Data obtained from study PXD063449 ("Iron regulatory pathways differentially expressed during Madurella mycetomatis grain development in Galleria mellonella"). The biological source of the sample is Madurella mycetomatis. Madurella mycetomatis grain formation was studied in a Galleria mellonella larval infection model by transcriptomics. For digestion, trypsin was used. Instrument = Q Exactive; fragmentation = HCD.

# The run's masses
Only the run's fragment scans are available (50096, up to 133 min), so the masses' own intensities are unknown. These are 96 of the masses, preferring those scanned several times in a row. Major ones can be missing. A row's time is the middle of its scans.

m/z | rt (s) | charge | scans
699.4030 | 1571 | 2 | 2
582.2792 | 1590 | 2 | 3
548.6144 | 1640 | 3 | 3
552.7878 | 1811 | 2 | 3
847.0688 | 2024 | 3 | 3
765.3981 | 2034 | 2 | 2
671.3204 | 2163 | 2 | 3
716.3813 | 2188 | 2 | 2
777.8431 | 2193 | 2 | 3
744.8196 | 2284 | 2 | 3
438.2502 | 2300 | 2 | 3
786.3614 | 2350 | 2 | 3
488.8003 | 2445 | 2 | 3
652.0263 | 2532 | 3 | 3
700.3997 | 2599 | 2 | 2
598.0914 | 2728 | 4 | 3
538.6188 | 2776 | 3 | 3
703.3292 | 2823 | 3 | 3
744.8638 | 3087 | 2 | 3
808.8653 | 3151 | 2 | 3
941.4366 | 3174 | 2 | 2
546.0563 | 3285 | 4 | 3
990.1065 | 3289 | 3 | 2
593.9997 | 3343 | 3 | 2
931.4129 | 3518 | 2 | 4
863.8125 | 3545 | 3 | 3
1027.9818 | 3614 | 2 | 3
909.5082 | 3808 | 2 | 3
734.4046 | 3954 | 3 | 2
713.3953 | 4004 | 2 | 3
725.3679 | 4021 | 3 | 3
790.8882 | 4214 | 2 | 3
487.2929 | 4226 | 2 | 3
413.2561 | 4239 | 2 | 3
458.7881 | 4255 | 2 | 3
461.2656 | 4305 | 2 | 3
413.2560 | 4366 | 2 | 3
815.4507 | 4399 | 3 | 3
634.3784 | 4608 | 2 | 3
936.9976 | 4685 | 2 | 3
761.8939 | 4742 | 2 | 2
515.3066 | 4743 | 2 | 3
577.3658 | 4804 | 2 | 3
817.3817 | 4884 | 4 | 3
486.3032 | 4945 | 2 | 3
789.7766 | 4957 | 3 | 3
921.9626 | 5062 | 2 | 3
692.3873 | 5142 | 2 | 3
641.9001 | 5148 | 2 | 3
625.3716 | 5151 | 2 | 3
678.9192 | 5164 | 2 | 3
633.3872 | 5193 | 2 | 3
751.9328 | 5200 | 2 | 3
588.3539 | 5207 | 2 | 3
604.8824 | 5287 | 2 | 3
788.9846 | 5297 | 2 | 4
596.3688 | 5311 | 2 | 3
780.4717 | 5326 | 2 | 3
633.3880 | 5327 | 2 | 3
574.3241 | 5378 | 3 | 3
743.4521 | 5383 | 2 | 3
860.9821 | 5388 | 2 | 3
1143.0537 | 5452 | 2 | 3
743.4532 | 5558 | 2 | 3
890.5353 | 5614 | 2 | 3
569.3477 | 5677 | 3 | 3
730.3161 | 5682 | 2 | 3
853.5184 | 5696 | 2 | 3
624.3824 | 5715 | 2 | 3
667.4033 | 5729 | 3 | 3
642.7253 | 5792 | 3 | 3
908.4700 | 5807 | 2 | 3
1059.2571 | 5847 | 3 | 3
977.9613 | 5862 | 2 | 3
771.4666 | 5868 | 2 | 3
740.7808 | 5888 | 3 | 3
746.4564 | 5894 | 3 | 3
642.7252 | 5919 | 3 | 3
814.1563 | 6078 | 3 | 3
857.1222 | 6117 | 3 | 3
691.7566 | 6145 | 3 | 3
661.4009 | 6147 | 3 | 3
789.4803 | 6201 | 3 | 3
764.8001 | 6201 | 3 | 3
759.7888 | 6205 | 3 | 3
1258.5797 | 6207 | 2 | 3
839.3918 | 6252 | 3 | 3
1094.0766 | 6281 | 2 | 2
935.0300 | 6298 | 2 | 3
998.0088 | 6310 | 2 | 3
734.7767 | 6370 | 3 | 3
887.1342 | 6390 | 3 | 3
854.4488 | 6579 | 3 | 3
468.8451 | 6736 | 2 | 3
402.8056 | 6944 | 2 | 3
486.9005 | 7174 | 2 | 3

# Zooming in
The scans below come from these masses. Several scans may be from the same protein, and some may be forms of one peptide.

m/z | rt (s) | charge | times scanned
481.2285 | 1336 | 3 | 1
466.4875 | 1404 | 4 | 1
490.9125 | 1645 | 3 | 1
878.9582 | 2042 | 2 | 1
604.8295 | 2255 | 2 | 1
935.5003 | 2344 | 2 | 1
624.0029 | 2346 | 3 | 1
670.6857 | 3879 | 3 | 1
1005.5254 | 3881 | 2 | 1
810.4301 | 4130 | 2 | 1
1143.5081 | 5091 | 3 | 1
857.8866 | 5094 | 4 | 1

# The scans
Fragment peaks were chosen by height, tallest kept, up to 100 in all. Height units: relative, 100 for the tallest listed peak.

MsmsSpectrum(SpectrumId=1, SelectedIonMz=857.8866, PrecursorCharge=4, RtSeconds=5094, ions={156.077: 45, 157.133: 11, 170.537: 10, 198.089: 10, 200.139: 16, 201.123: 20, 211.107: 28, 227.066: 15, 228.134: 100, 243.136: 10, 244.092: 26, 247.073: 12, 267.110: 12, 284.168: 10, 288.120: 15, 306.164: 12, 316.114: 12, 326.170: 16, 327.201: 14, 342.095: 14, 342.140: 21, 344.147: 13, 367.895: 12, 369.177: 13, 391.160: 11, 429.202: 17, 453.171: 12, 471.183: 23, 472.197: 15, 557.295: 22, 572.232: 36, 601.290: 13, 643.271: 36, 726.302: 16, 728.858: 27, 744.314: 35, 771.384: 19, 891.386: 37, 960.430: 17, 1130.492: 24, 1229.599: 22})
Identified fragments: 156.077 is y1 +H, 342.140 is y3 +GE, 471.183 is y4 +E, 572.232 is y5 +T, 643.271 is y6 +A, 744.314 is y7 +T, 891.386 is y8 +F, 228.134 is b2 +VQ, 327.201 is b3 +V, 557.295 is b5 +TE, 728.858 is b13 2+, 267.110 is y2-H2O, 453.171 is y4-H2O, 726.302 is y7-H2O, 211.107 is b2-NH3, 200.139 is a2, 201.123 is VT internal, 243.136 is EL internal, 244.092 is DQ internal, 247.073 is MD internal, 288.120 is TEG internal, 316.114 is EEG internal, 344.147 is LDD internal, 391.160 is NEF internal
Possible sequences:
#1 VQVTEEGLKELDDLMDQDAYNEFTATEGEH as its M+2 isotope (90%)

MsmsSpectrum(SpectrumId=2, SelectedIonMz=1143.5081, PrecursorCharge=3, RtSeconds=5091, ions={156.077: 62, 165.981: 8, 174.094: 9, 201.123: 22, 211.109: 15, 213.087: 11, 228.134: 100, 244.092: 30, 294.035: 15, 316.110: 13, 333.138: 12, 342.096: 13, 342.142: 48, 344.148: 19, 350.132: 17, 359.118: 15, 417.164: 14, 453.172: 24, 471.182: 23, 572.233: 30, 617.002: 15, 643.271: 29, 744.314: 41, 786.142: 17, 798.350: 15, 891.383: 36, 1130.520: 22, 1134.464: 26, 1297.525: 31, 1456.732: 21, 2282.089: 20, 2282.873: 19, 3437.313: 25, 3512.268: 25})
Identified fragments: 156.077 is y1 +H, 342.142 is y3 +GE, 471.182 is y4 +E, 572.233 is y5 +T, 643.271 is y6 +A, 744.314 is y7 +T, 891.383 is y8 +F, 1134.464 is y10 +NE, 1297.525 is y11 +Y, 228.134 is b2 +VQ, 1456.732 is b13, 453.172 is y4-H2O, 211.109 is b2-NH3, 201.123 is VT internal, 244.092 is DQ internal, 350.132 is DAY internal, 359.118 is DQD internal, 417.164 is TEEG internal
Possible sequences:
#1 VQVTEEGLKELDDLMDQDAYNEFTATEGEH as its M+2 isotope (60%)
#2 VQVTEEGLKELDDLMDQ(+0.98)DAYNEFTATEGEH as its M+1 isotope (30%)
Either deamidation, or the instrument picked a heavier isotope.

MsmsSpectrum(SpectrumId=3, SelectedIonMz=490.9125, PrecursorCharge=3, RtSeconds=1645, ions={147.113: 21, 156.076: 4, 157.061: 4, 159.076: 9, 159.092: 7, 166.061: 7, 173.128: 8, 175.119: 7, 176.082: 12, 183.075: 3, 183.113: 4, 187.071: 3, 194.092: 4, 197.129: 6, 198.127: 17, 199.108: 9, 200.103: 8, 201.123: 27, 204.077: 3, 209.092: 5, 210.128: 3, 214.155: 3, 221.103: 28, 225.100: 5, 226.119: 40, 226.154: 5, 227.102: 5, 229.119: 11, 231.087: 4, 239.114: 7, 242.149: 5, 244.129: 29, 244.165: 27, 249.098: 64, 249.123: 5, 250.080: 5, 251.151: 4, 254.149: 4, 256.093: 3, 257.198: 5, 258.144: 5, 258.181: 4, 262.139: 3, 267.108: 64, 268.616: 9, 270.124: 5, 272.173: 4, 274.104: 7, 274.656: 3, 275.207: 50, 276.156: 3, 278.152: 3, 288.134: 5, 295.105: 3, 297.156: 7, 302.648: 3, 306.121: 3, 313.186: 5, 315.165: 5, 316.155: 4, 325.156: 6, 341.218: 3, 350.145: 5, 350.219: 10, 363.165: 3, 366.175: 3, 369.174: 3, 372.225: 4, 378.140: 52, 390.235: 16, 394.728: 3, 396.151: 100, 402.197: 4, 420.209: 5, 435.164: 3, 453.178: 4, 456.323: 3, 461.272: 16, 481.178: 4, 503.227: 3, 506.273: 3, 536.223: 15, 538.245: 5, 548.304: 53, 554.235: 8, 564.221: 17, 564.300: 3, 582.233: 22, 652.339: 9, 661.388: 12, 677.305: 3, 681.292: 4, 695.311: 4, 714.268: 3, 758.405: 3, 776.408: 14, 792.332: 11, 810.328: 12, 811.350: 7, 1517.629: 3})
Identified fragments: 147.113 is y1 +K, 275.207 is y2 +K, 390.235 is y3 +D, 461.272 is y4 +A, 548.304 is y5 +S, 274.656 is y5 2+, 661.388 is y6 +L, 776.408 is y7 +D, 267.108 is b2 +EH, 396.151 is b3 +E, 582.233 is b4 +W, 695.311 is b5 +I, 257.198 is y2-H2O, 258.181 is y2-NH3, 372.225 is y3-H2O, 758.405 is y7-H2O, 249.098 is b2-H2O, 378.140 is b3-H2O, 564.221 is b4-H2O, 677.305 is b5-H2O, 792.332 is b6-H2O, 239.114 is a2, 554.235 is a4, 159.076 is SA internal, 173.128 is LS-CO internal, 183.113 is LS-H2O internal, 187.071 is AD internal, 201.123 is LS internal, 229.119 is ID internal, 244.129 is DK internal, 256.093 is SAD-H2O internal, 274.104 is SAD internal, 315.165 is ADK internal, 402.197 is SADK internal, 159.092 is immonium W
Possible sequences:
#1 EHEWIDLSADKK (99%)

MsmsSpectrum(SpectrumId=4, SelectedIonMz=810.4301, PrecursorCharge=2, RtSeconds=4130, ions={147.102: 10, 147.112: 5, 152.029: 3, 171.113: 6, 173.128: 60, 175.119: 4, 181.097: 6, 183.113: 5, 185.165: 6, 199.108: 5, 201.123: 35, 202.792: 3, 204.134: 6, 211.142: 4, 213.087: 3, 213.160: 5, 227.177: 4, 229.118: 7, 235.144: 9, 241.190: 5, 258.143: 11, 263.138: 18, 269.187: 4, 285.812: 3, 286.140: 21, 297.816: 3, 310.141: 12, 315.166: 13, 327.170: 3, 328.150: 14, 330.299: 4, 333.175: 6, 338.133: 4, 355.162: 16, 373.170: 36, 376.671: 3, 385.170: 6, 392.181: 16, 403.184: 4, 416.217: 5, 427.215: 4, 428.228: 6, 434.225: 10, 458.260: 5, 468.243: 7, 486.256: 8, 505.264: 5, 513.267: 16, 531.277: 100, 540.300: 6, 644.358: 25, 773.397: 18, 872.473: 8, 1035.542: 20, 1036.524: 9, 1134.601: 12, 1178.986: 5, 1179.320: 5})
Identified fragments: 147.112 is y1 +K, 204.134 is y2 +G, 333.175 is y3 +E, 434.225 is y4 +T, 531.277 is y5 +P, 644.358 is y6 +L, 773.397 is y7 +E, 872.473 is y8 +V, 1035.542 is y9 +Y, 1134.601 is y10 +V, 201.123 is b2 +SL, 258.143 is b3 +G, 373.170 is b4 +D, 486.256 is b5 +I, 315.166 is y3-H2O, 416.217 is y4-H2O, 513.267 is y5-H2O, 428.228 is y8-NH3 2+, 183.113 is b2-H2O, 355.162 is b4-H2O, 468.243 is b5-H2O, 173.128 is a2, 458.260 is a5, 171.113 is LG internal, 181.097 is PT-H2O internal, 185.165 is IV-CO internal, 199.108 is PT internal, 211.142 is LP internal, 213.160 is IV internal, 229.118 is DI internal, 235.144 is VY-CO internal, 263.138 is VY internal, 286.140 is LGD internal, 310.141 is PTE-H2O internal, 328.150 is PTE internal, 385.170 is PTEG internal, 392.181 is YVE internal, 505.264 is YVEL internal
Possible sequences:
#1 SLGDIVYVELPTEGK (99%)

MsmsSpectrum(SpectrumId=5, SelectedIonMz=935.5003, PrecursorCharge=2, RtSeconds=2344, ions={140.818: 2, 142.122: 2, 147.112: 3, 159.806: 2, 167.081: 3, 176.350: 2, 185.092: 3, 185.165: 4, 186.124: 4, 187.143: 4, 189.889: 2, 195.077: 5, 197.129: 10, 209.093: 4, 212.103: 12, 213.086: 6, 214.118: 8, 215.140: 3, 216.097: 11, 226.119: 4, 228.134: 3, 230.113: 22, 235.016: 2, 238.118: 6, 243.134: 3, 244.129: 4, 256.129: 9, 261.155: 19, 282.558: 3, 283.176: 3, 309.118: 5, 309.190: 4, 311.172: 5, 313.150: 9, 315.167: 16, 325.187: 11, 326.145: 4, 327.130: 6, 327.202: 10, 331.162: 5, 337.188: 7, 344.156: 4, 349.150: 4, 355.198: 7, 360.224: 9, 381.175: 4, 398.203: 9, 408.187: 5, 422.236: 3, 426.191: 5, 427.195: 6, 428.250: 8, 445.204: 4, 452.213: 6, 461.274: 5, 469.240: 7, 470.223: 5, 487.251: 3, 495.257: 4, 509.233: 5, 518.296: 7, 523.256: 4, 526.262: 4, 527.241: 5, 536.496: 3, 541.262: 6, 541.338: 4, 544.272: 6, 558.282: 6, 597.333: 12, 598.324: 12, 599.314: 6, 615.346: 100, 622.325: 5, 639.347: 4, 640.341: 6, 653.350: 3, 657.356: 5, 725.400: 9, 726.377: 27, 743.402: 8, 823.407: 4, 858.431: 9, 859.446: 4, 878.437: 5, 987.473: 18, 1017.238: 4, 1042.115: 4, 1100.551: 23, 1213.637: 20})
Identified fragments: 147.112 is y1 +K, 261.155 is y2 +N, 360.224 is y3 +V, 461.274 is y4 +T, 518.296 is y5 +G, 615.346 is y6 +P, 743.402 is y7 +Q, 858.431 is y8 +D, 987.473 is y9 +E, 1100.551 is y10 +L, 1213.637 is y11 +L, 215.140 is b2 +IT, 558.282 is b5 +QTN, 657.356 is b6 +V, 244.129 is y2-NH3, 597.333 is y6-H2O, 598.324 is y6-NH3, 725.400 is y7-H2O, 726.377 is y7-NH3, 197.129 is b2-H2O, 325.187 is b3-H2O, 541.262 is b5-NH3, 639.347 is b6-H2O, 187.143 is a2, 186.124 is NV-CO internal, 212.103 is TQ-H2O internal, 214.118 is NV internal, 216.097 is TN internal, 226.119 is QP internal, 230.113 is TQ internal, 238.118 is PGT-H2O internal, 243.134 is LE internal, 256.129 is PGT internal, 313.150 is TQT-H2O internal, 315.167 is TNV internal, 326.145 is QTN-H2O internal, 327.202 is NVL internal, 331.162 is TQT internal, 344.156 is QTN internal, 355.198 is PGTV internal, 428.250 is TNVL internal, 445.204 is TQTN internal, 469.240 is PGTVN internal
Possible sequences:
#1 ITQTNVLLEDQPGTVNK (99%)

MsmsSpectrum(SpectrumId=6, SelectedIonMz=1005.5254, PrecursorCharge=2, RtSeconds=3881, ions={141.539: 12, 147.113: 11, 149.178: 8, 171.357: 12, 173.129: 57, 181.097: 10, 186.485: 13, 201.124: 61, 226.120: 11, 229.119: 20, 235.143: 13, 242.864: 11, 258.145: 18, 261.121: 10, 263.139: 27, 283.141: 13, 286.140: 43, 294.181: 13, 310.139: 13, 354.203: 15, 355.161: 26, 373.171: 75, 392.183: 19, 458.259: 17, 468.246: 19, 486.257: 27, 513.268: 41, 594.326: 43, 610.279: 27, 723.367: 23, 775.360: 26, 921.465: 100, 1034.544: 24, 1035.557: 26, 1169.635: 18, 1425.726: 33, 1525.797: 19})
Compared with scan 4, this peptide measures about 390.19 Da heavier. The peaks in common include scan 4's b2, b3, b4, b5 and y1. Shifted by that mass: scan 4's y2 to 594.326 (y5 here), y3 to 723.367 (y6 here), y5 to 921.465 (y8 here), y6 to 1034.544 (y9 here), y9 to 1425.726 (y12 here).
Identified fragments: 147.113 is y1 +K, 294.181 is y2 +F, 594.326 is y5 +GKD, 723.367 is y6 +E, 921.465 is y8 +PT, 1034.544 is y9 +L, 1425.726 is y12 +YVE, 201.124 is b2 +SL, 258.145 is b3 +G, 373.171 is b4 +D, 486.257 is b5 +I, 392.183 is y3-NH3, 355.161 is b4-H2O, 468.246 is b5-H2O, 173.129 is a2, 458.259 is a5, 229.119 is DI internal, 235.143 is VY-CO internal, 263.139 is VY internal, 286.140 is LGD internal, 513.268 is PTEGK internal, 1035.557 is y9 isotope
Possible sequences:
#1 SLGDIVYVELPTEGKDFK (99%)

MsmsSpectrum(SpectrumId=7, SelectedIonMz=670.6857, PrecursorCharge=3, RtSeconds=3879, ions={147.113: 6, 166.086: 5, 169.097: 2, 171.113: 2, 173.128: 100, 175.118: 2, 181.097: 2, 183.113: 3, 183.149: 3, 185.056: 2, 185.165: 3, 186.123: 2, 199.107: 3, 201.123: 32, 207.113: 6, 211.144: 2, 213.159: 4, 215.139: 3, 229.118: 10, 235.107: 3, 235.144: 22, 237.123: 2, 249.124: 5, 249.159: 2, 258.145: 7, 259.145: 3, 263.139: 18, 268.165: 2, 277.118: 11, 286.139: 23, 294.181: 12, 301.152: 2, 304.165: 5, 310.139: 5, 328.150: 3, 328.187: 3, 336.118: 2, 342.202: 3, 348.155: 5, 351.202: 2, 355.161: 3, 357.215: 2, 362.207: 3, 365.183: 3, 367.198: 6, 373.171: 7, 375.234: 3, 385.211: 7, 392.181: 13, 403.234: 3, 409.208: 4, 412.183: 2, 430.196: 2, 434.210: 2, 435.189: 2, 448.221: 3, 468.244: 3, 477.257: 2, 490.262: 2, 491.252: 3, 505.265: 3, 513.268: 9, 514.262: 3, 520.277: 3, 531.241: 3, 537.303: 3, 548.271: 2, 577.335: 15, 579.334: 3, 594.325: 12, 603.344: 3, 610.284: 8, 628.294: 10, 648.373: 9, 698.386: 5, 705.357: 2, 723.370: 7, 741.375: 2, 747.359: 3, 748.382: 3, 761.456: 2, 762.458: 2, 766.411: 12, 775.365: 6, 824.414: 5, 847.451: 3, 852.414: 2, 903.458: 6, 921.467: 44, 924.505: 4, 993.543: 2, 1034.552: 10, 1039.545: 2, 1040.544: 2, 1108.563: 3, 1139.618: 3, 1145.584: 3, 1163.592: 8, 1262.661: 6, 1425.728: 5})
The same neutral mass as scan 6, in a different charge state and at about the same time. Shared peaks include that scan's b4, y1, y2, y5, y6, y8, y9 and y12.
Identified fragments: 147.113 is y1 +K, 294.181 is y2 +F, 409.208 is y3 +D, 537.303 is y4 +K, 594.325 is y5 +G, 723.370 is y6 +E, 824.414 is y7 +T, 921.467 is y8 +P, 1034.552 is y9 +L, 1163.592 is y10 +E, 1262.661 is y11 +V, 1425.728 is y12 +Y, 201.123 is b2 +SL, 258.145 is b3 +G, 373.171 is b4 +D, 748.382 is b7 +IVY, 847.451 is b8 +V, 392.181 is y3-NH3, 520.277 is y4-NH3, 705.357 is y6-H2O, 903.458 is y8-H2O, 1145.584 is y10-H2O, 183.113 is b2-H2O, 355.161 is b4-H2O, 468.244 is b5-H2O, 173.128 is a2, 171.113 is LG internal, 181.097 is PT-H2O internal, 183.149 is LP-CO internal, 185.165 is IV-CO internal, 186.123 is GK internal, 199.107 is PT internal, 211.144 is LP internal, 213.159 is IV internal, 229.118 is DI internal, 235.144 is VY-CO internal, 263.139 is VY internal, 286.139 is LGD internal, 301.152 is GKD internal, 310.139 is PTE-H2O internal, 328.150 is PTE internal, 328.187 is DIV internal, 342.202 is VEL internal, 362.207 is VYV internal, 430.196 is EGKD internal, 448.221 is GKDF internal, 491.252 is DIVY internal, 505.265 is YVEL internal, 513.268 is PTEGK internal, 628.294 is PTEGKD internal
Possible sequences:
#1 SLGDIVYVELPTEGKDFK (99%)

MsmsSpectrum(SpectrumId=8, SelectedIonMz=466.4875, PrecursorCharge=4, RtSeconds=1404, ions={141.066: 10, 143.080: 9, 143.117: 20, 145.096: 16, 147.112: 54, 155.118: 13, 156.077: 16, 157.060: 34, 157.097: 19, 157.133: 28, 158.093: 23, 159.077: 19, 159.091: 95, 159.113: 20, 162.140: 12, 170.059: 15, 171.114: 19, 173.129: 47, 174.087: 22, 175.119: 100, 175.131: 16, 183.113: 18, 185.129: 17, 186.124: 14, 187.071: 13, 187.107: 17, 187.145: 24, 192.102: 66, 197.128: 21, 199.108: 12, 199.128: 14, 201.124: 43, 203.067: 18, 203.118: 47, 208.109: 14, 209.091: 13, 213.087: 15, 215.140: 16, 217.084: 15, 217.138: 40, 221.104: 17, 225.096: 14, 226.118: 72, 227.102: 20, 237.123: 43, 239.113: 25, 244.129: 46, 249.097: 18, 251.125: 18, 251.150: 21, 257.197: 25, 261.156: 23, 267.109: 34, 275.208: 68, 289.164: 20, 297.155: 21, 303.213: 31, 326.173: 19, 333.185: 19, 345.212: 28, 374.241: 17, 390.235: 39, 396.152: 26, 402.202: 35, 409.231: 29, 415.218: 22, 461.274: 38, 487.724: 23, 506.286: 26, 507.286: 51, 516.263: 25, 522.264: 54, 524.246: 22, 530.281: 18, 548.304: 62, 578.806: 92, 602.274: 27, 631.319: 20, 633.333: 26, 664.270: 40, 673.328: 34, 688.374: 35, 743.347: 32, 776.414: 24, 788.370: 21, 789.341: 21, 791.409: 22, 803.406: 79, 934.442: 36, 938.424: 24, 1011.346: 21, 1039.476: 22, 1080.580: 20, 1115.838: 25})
Compared with scan 3, the neutral mass is about 392.21 Da heavier. Shared peaks include scan 3's y1, y2, y3, y4, y5 and y7. Shifted by that mass: scan 3's b3 to 788.370 (b6 here).
Identified fragments: 147.112 is y1 +K, 275.208 is y2 +K, 390.235 is y3 +D, 461.274 is y4 +A, 548.304 is y5 +S, 776.414 is y7 +DL, 522.264 is b4, 788.370 is b6 +HE, 487.724 is b7 2+ +W, 257.197 is y2-H2O, 187.107 is y3-NH3 2+, 791.409 is y13-NH3 2+, 237.123 is a2, 396.152 is EHE internal, 402.202 is SADK internal, 524.246 is KEHE internal, 159.091 is immonium W
Possible sequences:
#1 YTKEHEWIDLSADKK (99%)

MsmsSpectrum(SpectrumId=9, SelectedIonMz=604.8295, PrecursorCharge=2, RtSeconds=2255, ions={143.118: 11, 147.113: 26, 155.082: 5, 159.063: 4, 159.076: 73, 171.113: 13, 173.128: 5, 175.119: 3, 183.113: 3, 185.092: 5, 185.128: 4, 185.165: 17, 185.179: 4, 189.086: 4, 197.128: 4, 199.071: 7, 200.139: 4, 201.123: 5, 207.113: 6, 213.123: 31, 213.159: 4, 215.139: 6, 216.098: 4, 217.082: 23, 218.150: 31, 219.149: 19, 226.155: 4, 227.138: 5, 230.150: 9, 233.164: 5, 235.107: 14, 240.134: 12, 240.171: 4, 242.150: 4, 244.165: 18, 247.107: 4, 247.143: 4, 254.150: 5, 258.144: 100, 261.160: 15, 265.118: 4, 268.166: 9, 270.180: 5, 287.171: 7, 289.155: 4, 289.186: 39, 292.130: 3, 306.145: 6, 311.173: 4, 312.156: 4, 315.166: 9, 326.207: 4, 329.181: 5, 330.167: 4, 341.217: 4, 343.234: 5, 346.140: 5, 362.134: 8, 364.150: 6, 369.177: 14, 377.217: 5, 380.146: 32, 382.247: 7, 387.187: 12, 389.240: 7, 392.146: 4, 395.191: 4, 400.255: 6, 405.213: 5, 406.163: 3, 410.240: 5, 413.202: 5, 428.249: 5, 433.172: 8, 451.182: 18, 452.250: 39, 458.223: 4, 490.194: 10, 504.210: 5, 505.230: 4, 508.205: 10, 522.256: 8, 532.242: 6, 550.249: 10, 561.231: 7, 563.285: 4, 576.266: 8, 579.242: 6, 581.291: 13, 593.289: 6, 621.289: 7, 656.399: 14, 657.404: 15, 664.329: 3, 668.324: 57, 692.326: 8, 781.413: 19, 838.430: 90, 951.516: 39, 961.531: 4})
Identified fragments: 147.113 is y1 +K, 218.150 is y2 +A, 289.186 is y3 +A, 452.250 is y4 +Y, 581.291 is y5 +E, 668.324 is y6 +S, 781.413 is y7 +I, 838.430 is y8 +G, 951.516 is y9 +I, 159.076 is b2 +TG, 258.144 is b3 +V, 428.249 is b5 +IG, 200.139 is y2-H2O, 201.123 is y2-NH3, 563.285 is y5-H2O, 240.134 is b3-H2O, 410.240 is b5-H2O, 230.150 is a3, 400.255 is a5, 143.118 is IG-CO internal, 171.113 is IG internal, 185.165 is VI-CO internal, 189.086 is SE-CO internal, 199.071 is SE-H2O internal, 207.113 is YA-CO internal, 213.159 is VI internal, 217.082 is SE internal, 235.107 is YA internal, 270.180 is GVI internal, 306.145 is YAA internal, 312.156 is ISE-H2O internal, 330.167 is ISE internal, 346.140 is EYA-H2O internal, 362.134 is SEY-H2O internal, 364.150 is EYA internal, 380.146 is SEY internal, 387.187 is GISE internal, 451.182 is SEYA internal
Possible sequences:
#1 TGVIGISEYAAK (99%)

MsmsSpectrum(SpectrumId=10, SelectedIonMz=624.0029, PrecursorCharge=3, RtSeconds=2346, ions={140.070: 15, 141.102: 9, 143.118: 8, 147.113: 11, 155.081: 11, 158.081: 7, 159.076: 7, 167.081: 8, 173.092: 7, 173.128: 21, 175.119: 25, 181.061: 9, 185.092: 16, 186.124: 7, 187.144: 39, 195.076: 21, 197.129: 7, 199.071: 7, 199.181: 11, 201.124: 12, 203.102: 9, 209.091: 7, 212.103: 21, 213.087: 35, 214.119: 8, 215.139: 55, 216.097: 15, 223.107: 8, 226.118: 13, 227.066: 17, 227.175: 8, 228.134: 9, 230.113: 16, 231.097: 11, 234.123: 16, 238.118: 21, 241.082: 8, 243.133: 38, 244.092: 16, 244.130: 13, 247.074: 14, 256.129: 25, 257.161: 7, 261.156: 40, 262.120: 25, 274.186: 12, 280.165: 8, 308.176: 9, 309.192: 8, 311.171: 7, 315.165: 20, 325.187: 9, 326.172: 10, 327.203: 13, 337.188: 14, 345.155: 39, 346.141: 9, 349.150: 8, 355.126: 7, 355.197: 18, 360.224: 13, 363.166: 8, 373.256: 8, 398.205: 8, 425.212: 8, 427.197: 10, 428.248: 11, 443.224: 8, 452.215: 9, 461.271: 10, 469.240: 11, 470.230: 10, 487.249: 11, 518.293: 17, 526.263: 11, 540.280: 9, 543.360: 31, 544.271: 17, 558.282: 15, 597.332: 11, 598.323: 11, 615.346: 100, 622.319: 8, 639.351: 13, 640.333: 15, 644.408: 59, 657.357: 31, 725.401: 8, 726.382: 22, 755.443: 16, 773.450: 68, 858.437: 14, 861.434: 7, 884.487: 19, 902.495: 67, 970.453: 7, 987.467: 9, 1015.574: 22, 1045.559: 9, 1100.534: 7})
Same neutral mass as scan 5, at another charge and at about the same time. The peaks in common include scan 5's y1, y2, y3, y4, y5, y6, y8 and y9.
Identified fragments: 147.113 is y1 +K, 261.156 is y2 +N, 360.224 is y3 +V, 461.271 is y4 +T, 518.293 is y5 +G, 615.346 is y6 +P, 308.176 is y6 2+, 858.437 is y8 +DQ, 987.467 is y9 +E, 215.139 is b2 +IT, 558.282 is b5 +QTN, 657.357 is b6 +V, 244.130 is y2-NH3, 597.332 is y6-H2O, 598.323 is y6-NH3, 725.401 is y7-H2O, 726.382 is y7-NH3, 970.453 is y9-NH3, 197.129 is b2-H2O, 325.187 is b3-H2O, 326.172 is b3-NH3, 540.280 is b5-H2O, 639.351 is b6-H2O, 640.333 is b6-NH3, 187.144 is a2, 238.118 is PGT-H2O internal, 256.129 is PGT internal, 315.165 is TNV internal, 327.203 is NVL internal, 355.197 is PGTV internal, 428.248 is TNVL internal, 443.224 is QTNV internal, 469.240 is PGTVN internal
Possible sequences:
#1 ITQTNVLLEDQPGTVNK (99%)

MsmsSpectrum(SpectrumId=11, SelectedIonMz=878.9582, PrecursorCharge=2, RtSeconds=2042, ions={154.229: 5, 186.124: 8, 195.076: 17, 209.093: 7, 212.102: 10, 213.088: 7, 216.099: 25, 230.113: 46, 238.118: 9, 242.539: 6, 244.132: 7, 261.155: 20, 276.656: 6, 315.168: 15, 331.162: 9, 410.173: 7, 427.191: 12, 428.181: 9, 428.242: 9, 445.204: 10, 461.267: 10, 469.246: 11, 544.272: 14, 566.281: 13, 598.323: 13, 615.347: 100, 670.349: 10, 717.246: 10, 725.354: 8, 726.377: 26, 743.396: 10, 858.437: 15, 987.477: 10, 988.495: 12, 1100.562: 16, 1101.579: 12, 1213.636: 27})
Compared with scan 5, this peptide measures about 113.08 Da lighter. Recurring here: scan 5's y2, y4, y6, y7, y8, y9, y10 and y11. Shifted by that mass: scan 5's b5 to 445.204 (b4 here), b6 to 544.272 (b5 here).
Identified fragments: 261.155 is y2 +NK, 461.267 is y4 +TV, 615.347 is y6 +PG, 743.396 is y7 +Q, 858.437 is y8 +D, 987.477 is y9 +E, 1100.562 is y10 +L, 1213.636 is y11 +L, 230.113 is b2 +TQ, 331.162 is b3 +T, 445.204 is b4 +N, 544.272 is b5 +V, 244.132 is y2-NH3, 598.323 is y6-NH3, 726.377 is y7-NH3, 212.102 is b2-H2O, 213.088 is b2-NH3, 427.191 is b4-H2O, 428.181 is b4-NH3, 216.099 is TN internal, 315.168 is TNV internal
Possible sequences:
#1 TQTNVLLEDQPGTVNK (99%)

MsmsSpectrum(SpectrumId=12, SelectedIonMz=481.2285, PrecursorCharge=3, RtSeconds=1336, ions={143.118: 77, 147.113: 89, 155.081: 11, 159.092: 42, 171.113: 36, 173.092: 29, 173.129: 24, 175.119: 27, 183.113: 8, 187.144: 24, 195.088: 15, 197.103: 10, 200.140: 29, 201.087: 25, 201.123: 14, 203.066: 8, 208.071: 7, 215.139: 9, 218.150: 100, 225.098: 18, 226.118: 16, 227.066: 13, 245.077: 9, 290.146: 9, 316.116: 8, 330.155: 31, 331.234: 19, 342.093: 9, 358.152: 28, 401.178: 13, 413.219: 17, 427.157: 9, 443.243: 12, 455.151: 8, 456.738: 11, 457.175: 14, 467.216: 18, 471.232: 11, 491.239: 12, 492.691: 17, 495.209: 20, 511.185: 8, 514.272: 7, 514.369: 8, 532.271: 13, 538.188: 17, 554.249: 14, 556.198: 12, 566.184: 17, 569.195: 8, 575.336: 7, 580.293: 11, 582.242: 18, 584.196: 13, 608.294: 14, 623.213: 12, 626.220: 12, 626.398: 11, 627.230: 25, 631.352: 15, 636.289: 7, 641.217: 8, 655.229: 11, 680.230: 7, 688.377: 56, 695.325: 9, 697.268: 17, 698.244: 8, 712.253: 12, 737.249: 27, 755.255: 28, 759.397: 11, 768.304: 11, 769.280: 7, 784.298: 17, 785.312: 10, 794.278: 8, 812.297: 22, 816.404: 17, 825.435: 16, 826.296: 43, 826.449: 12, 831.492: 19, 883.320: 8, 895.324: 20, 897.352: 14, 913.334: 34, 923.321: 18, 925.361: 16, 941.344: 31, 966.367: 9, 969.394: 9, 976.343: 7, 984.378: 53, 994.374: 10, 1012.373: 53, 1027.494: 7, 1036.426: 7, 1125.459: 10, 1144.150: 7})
Identified fragments: 147.113 is y1 +K, 218.150 is y2 +A, 331.234 is y3 +I, 631.352 is y6 +GGW, 688.377 is y7 +G, 825.435 is y8 +H, 413.219 is y8 2+, 456.738 is y9 2+ +S, 1027.494 is y10 +D, 636.289 is y12 2+ +ED, 171.113 is b2 +VA, 925.361 is b10, 200.140 is y2-H2O, 201.123 is y2-NH3, 143.118 is a2, 316.116 is AED internal, 358.152 is GGGW internal, 455.151 is DDSH internal, 159.092 is immonium W
Possible sequences:
#1 VAEDDSHGGGWIAK (99%)

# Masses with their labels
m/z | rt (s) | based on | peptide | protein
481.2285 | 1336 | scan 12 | VAEDDSHGGGWIAK | Glycine cleavage system H protein (A0A175W0J4)
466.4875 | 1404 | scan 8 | YTKEHEWIDLSADKK | Glycine cleavage system H protein (A0A175W0J4)
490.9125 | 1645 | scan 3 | EHEWIDLSADKK | Glycine cleavage system H protein (A0A175W0J4)
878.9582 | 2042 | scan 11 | TQTNVLLEDQPGTVNK | Glycine cleavage system H protein (A0A175W0J4)
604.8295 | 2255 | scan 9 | TGVIGISEYAAK | Glycine cleavage system H protein (A0A175W0J4)
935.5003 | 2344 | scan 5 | ITQTNVLLEDQPGTVNK | Glycine cleavage system H protein (A0A175W0J4)
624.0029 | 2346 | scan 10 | ITQTNVLLEDQPGTVNK | Glycine cleavage system H protein (A0A175W0J4)
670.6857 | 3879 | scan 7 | SLGDIVYVELPTEGKDFK | Glycine cleavage system H protein (A0A175W0J4)
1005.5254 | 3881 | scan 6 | SLGDIVYVELPTEGKDFK | Glycine cleavage system H protein (A0A175W0J4)
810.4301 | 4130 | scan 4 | SLGDIVYVELPTEGK | Glycine cleavage system H protein (A0A175W0J4)
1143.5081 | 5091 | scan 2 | VQVTEEGLKELDDLMDQDAYNEFTATEGEH as its M+2 isotope (uncertain) | Glycine cleavage system H protein (A0A175W0J4)
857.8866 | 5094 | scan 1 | VQVTEEGLKELDDLMDQDAYNEFTATEGEH as its M+2 isotope | Glycine cleavage system H protein (A0A175W0J4)

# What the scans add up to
- Scans 1, 2, 3, 4, 5, 6, 7, 8, 9, 10, 11 and 12: 9 peptides of Glycine cleavage system H protein (MMYC01_205760, A0A175W0J4). These scans cover residues 44-88 and 113-173 of its 173 residues.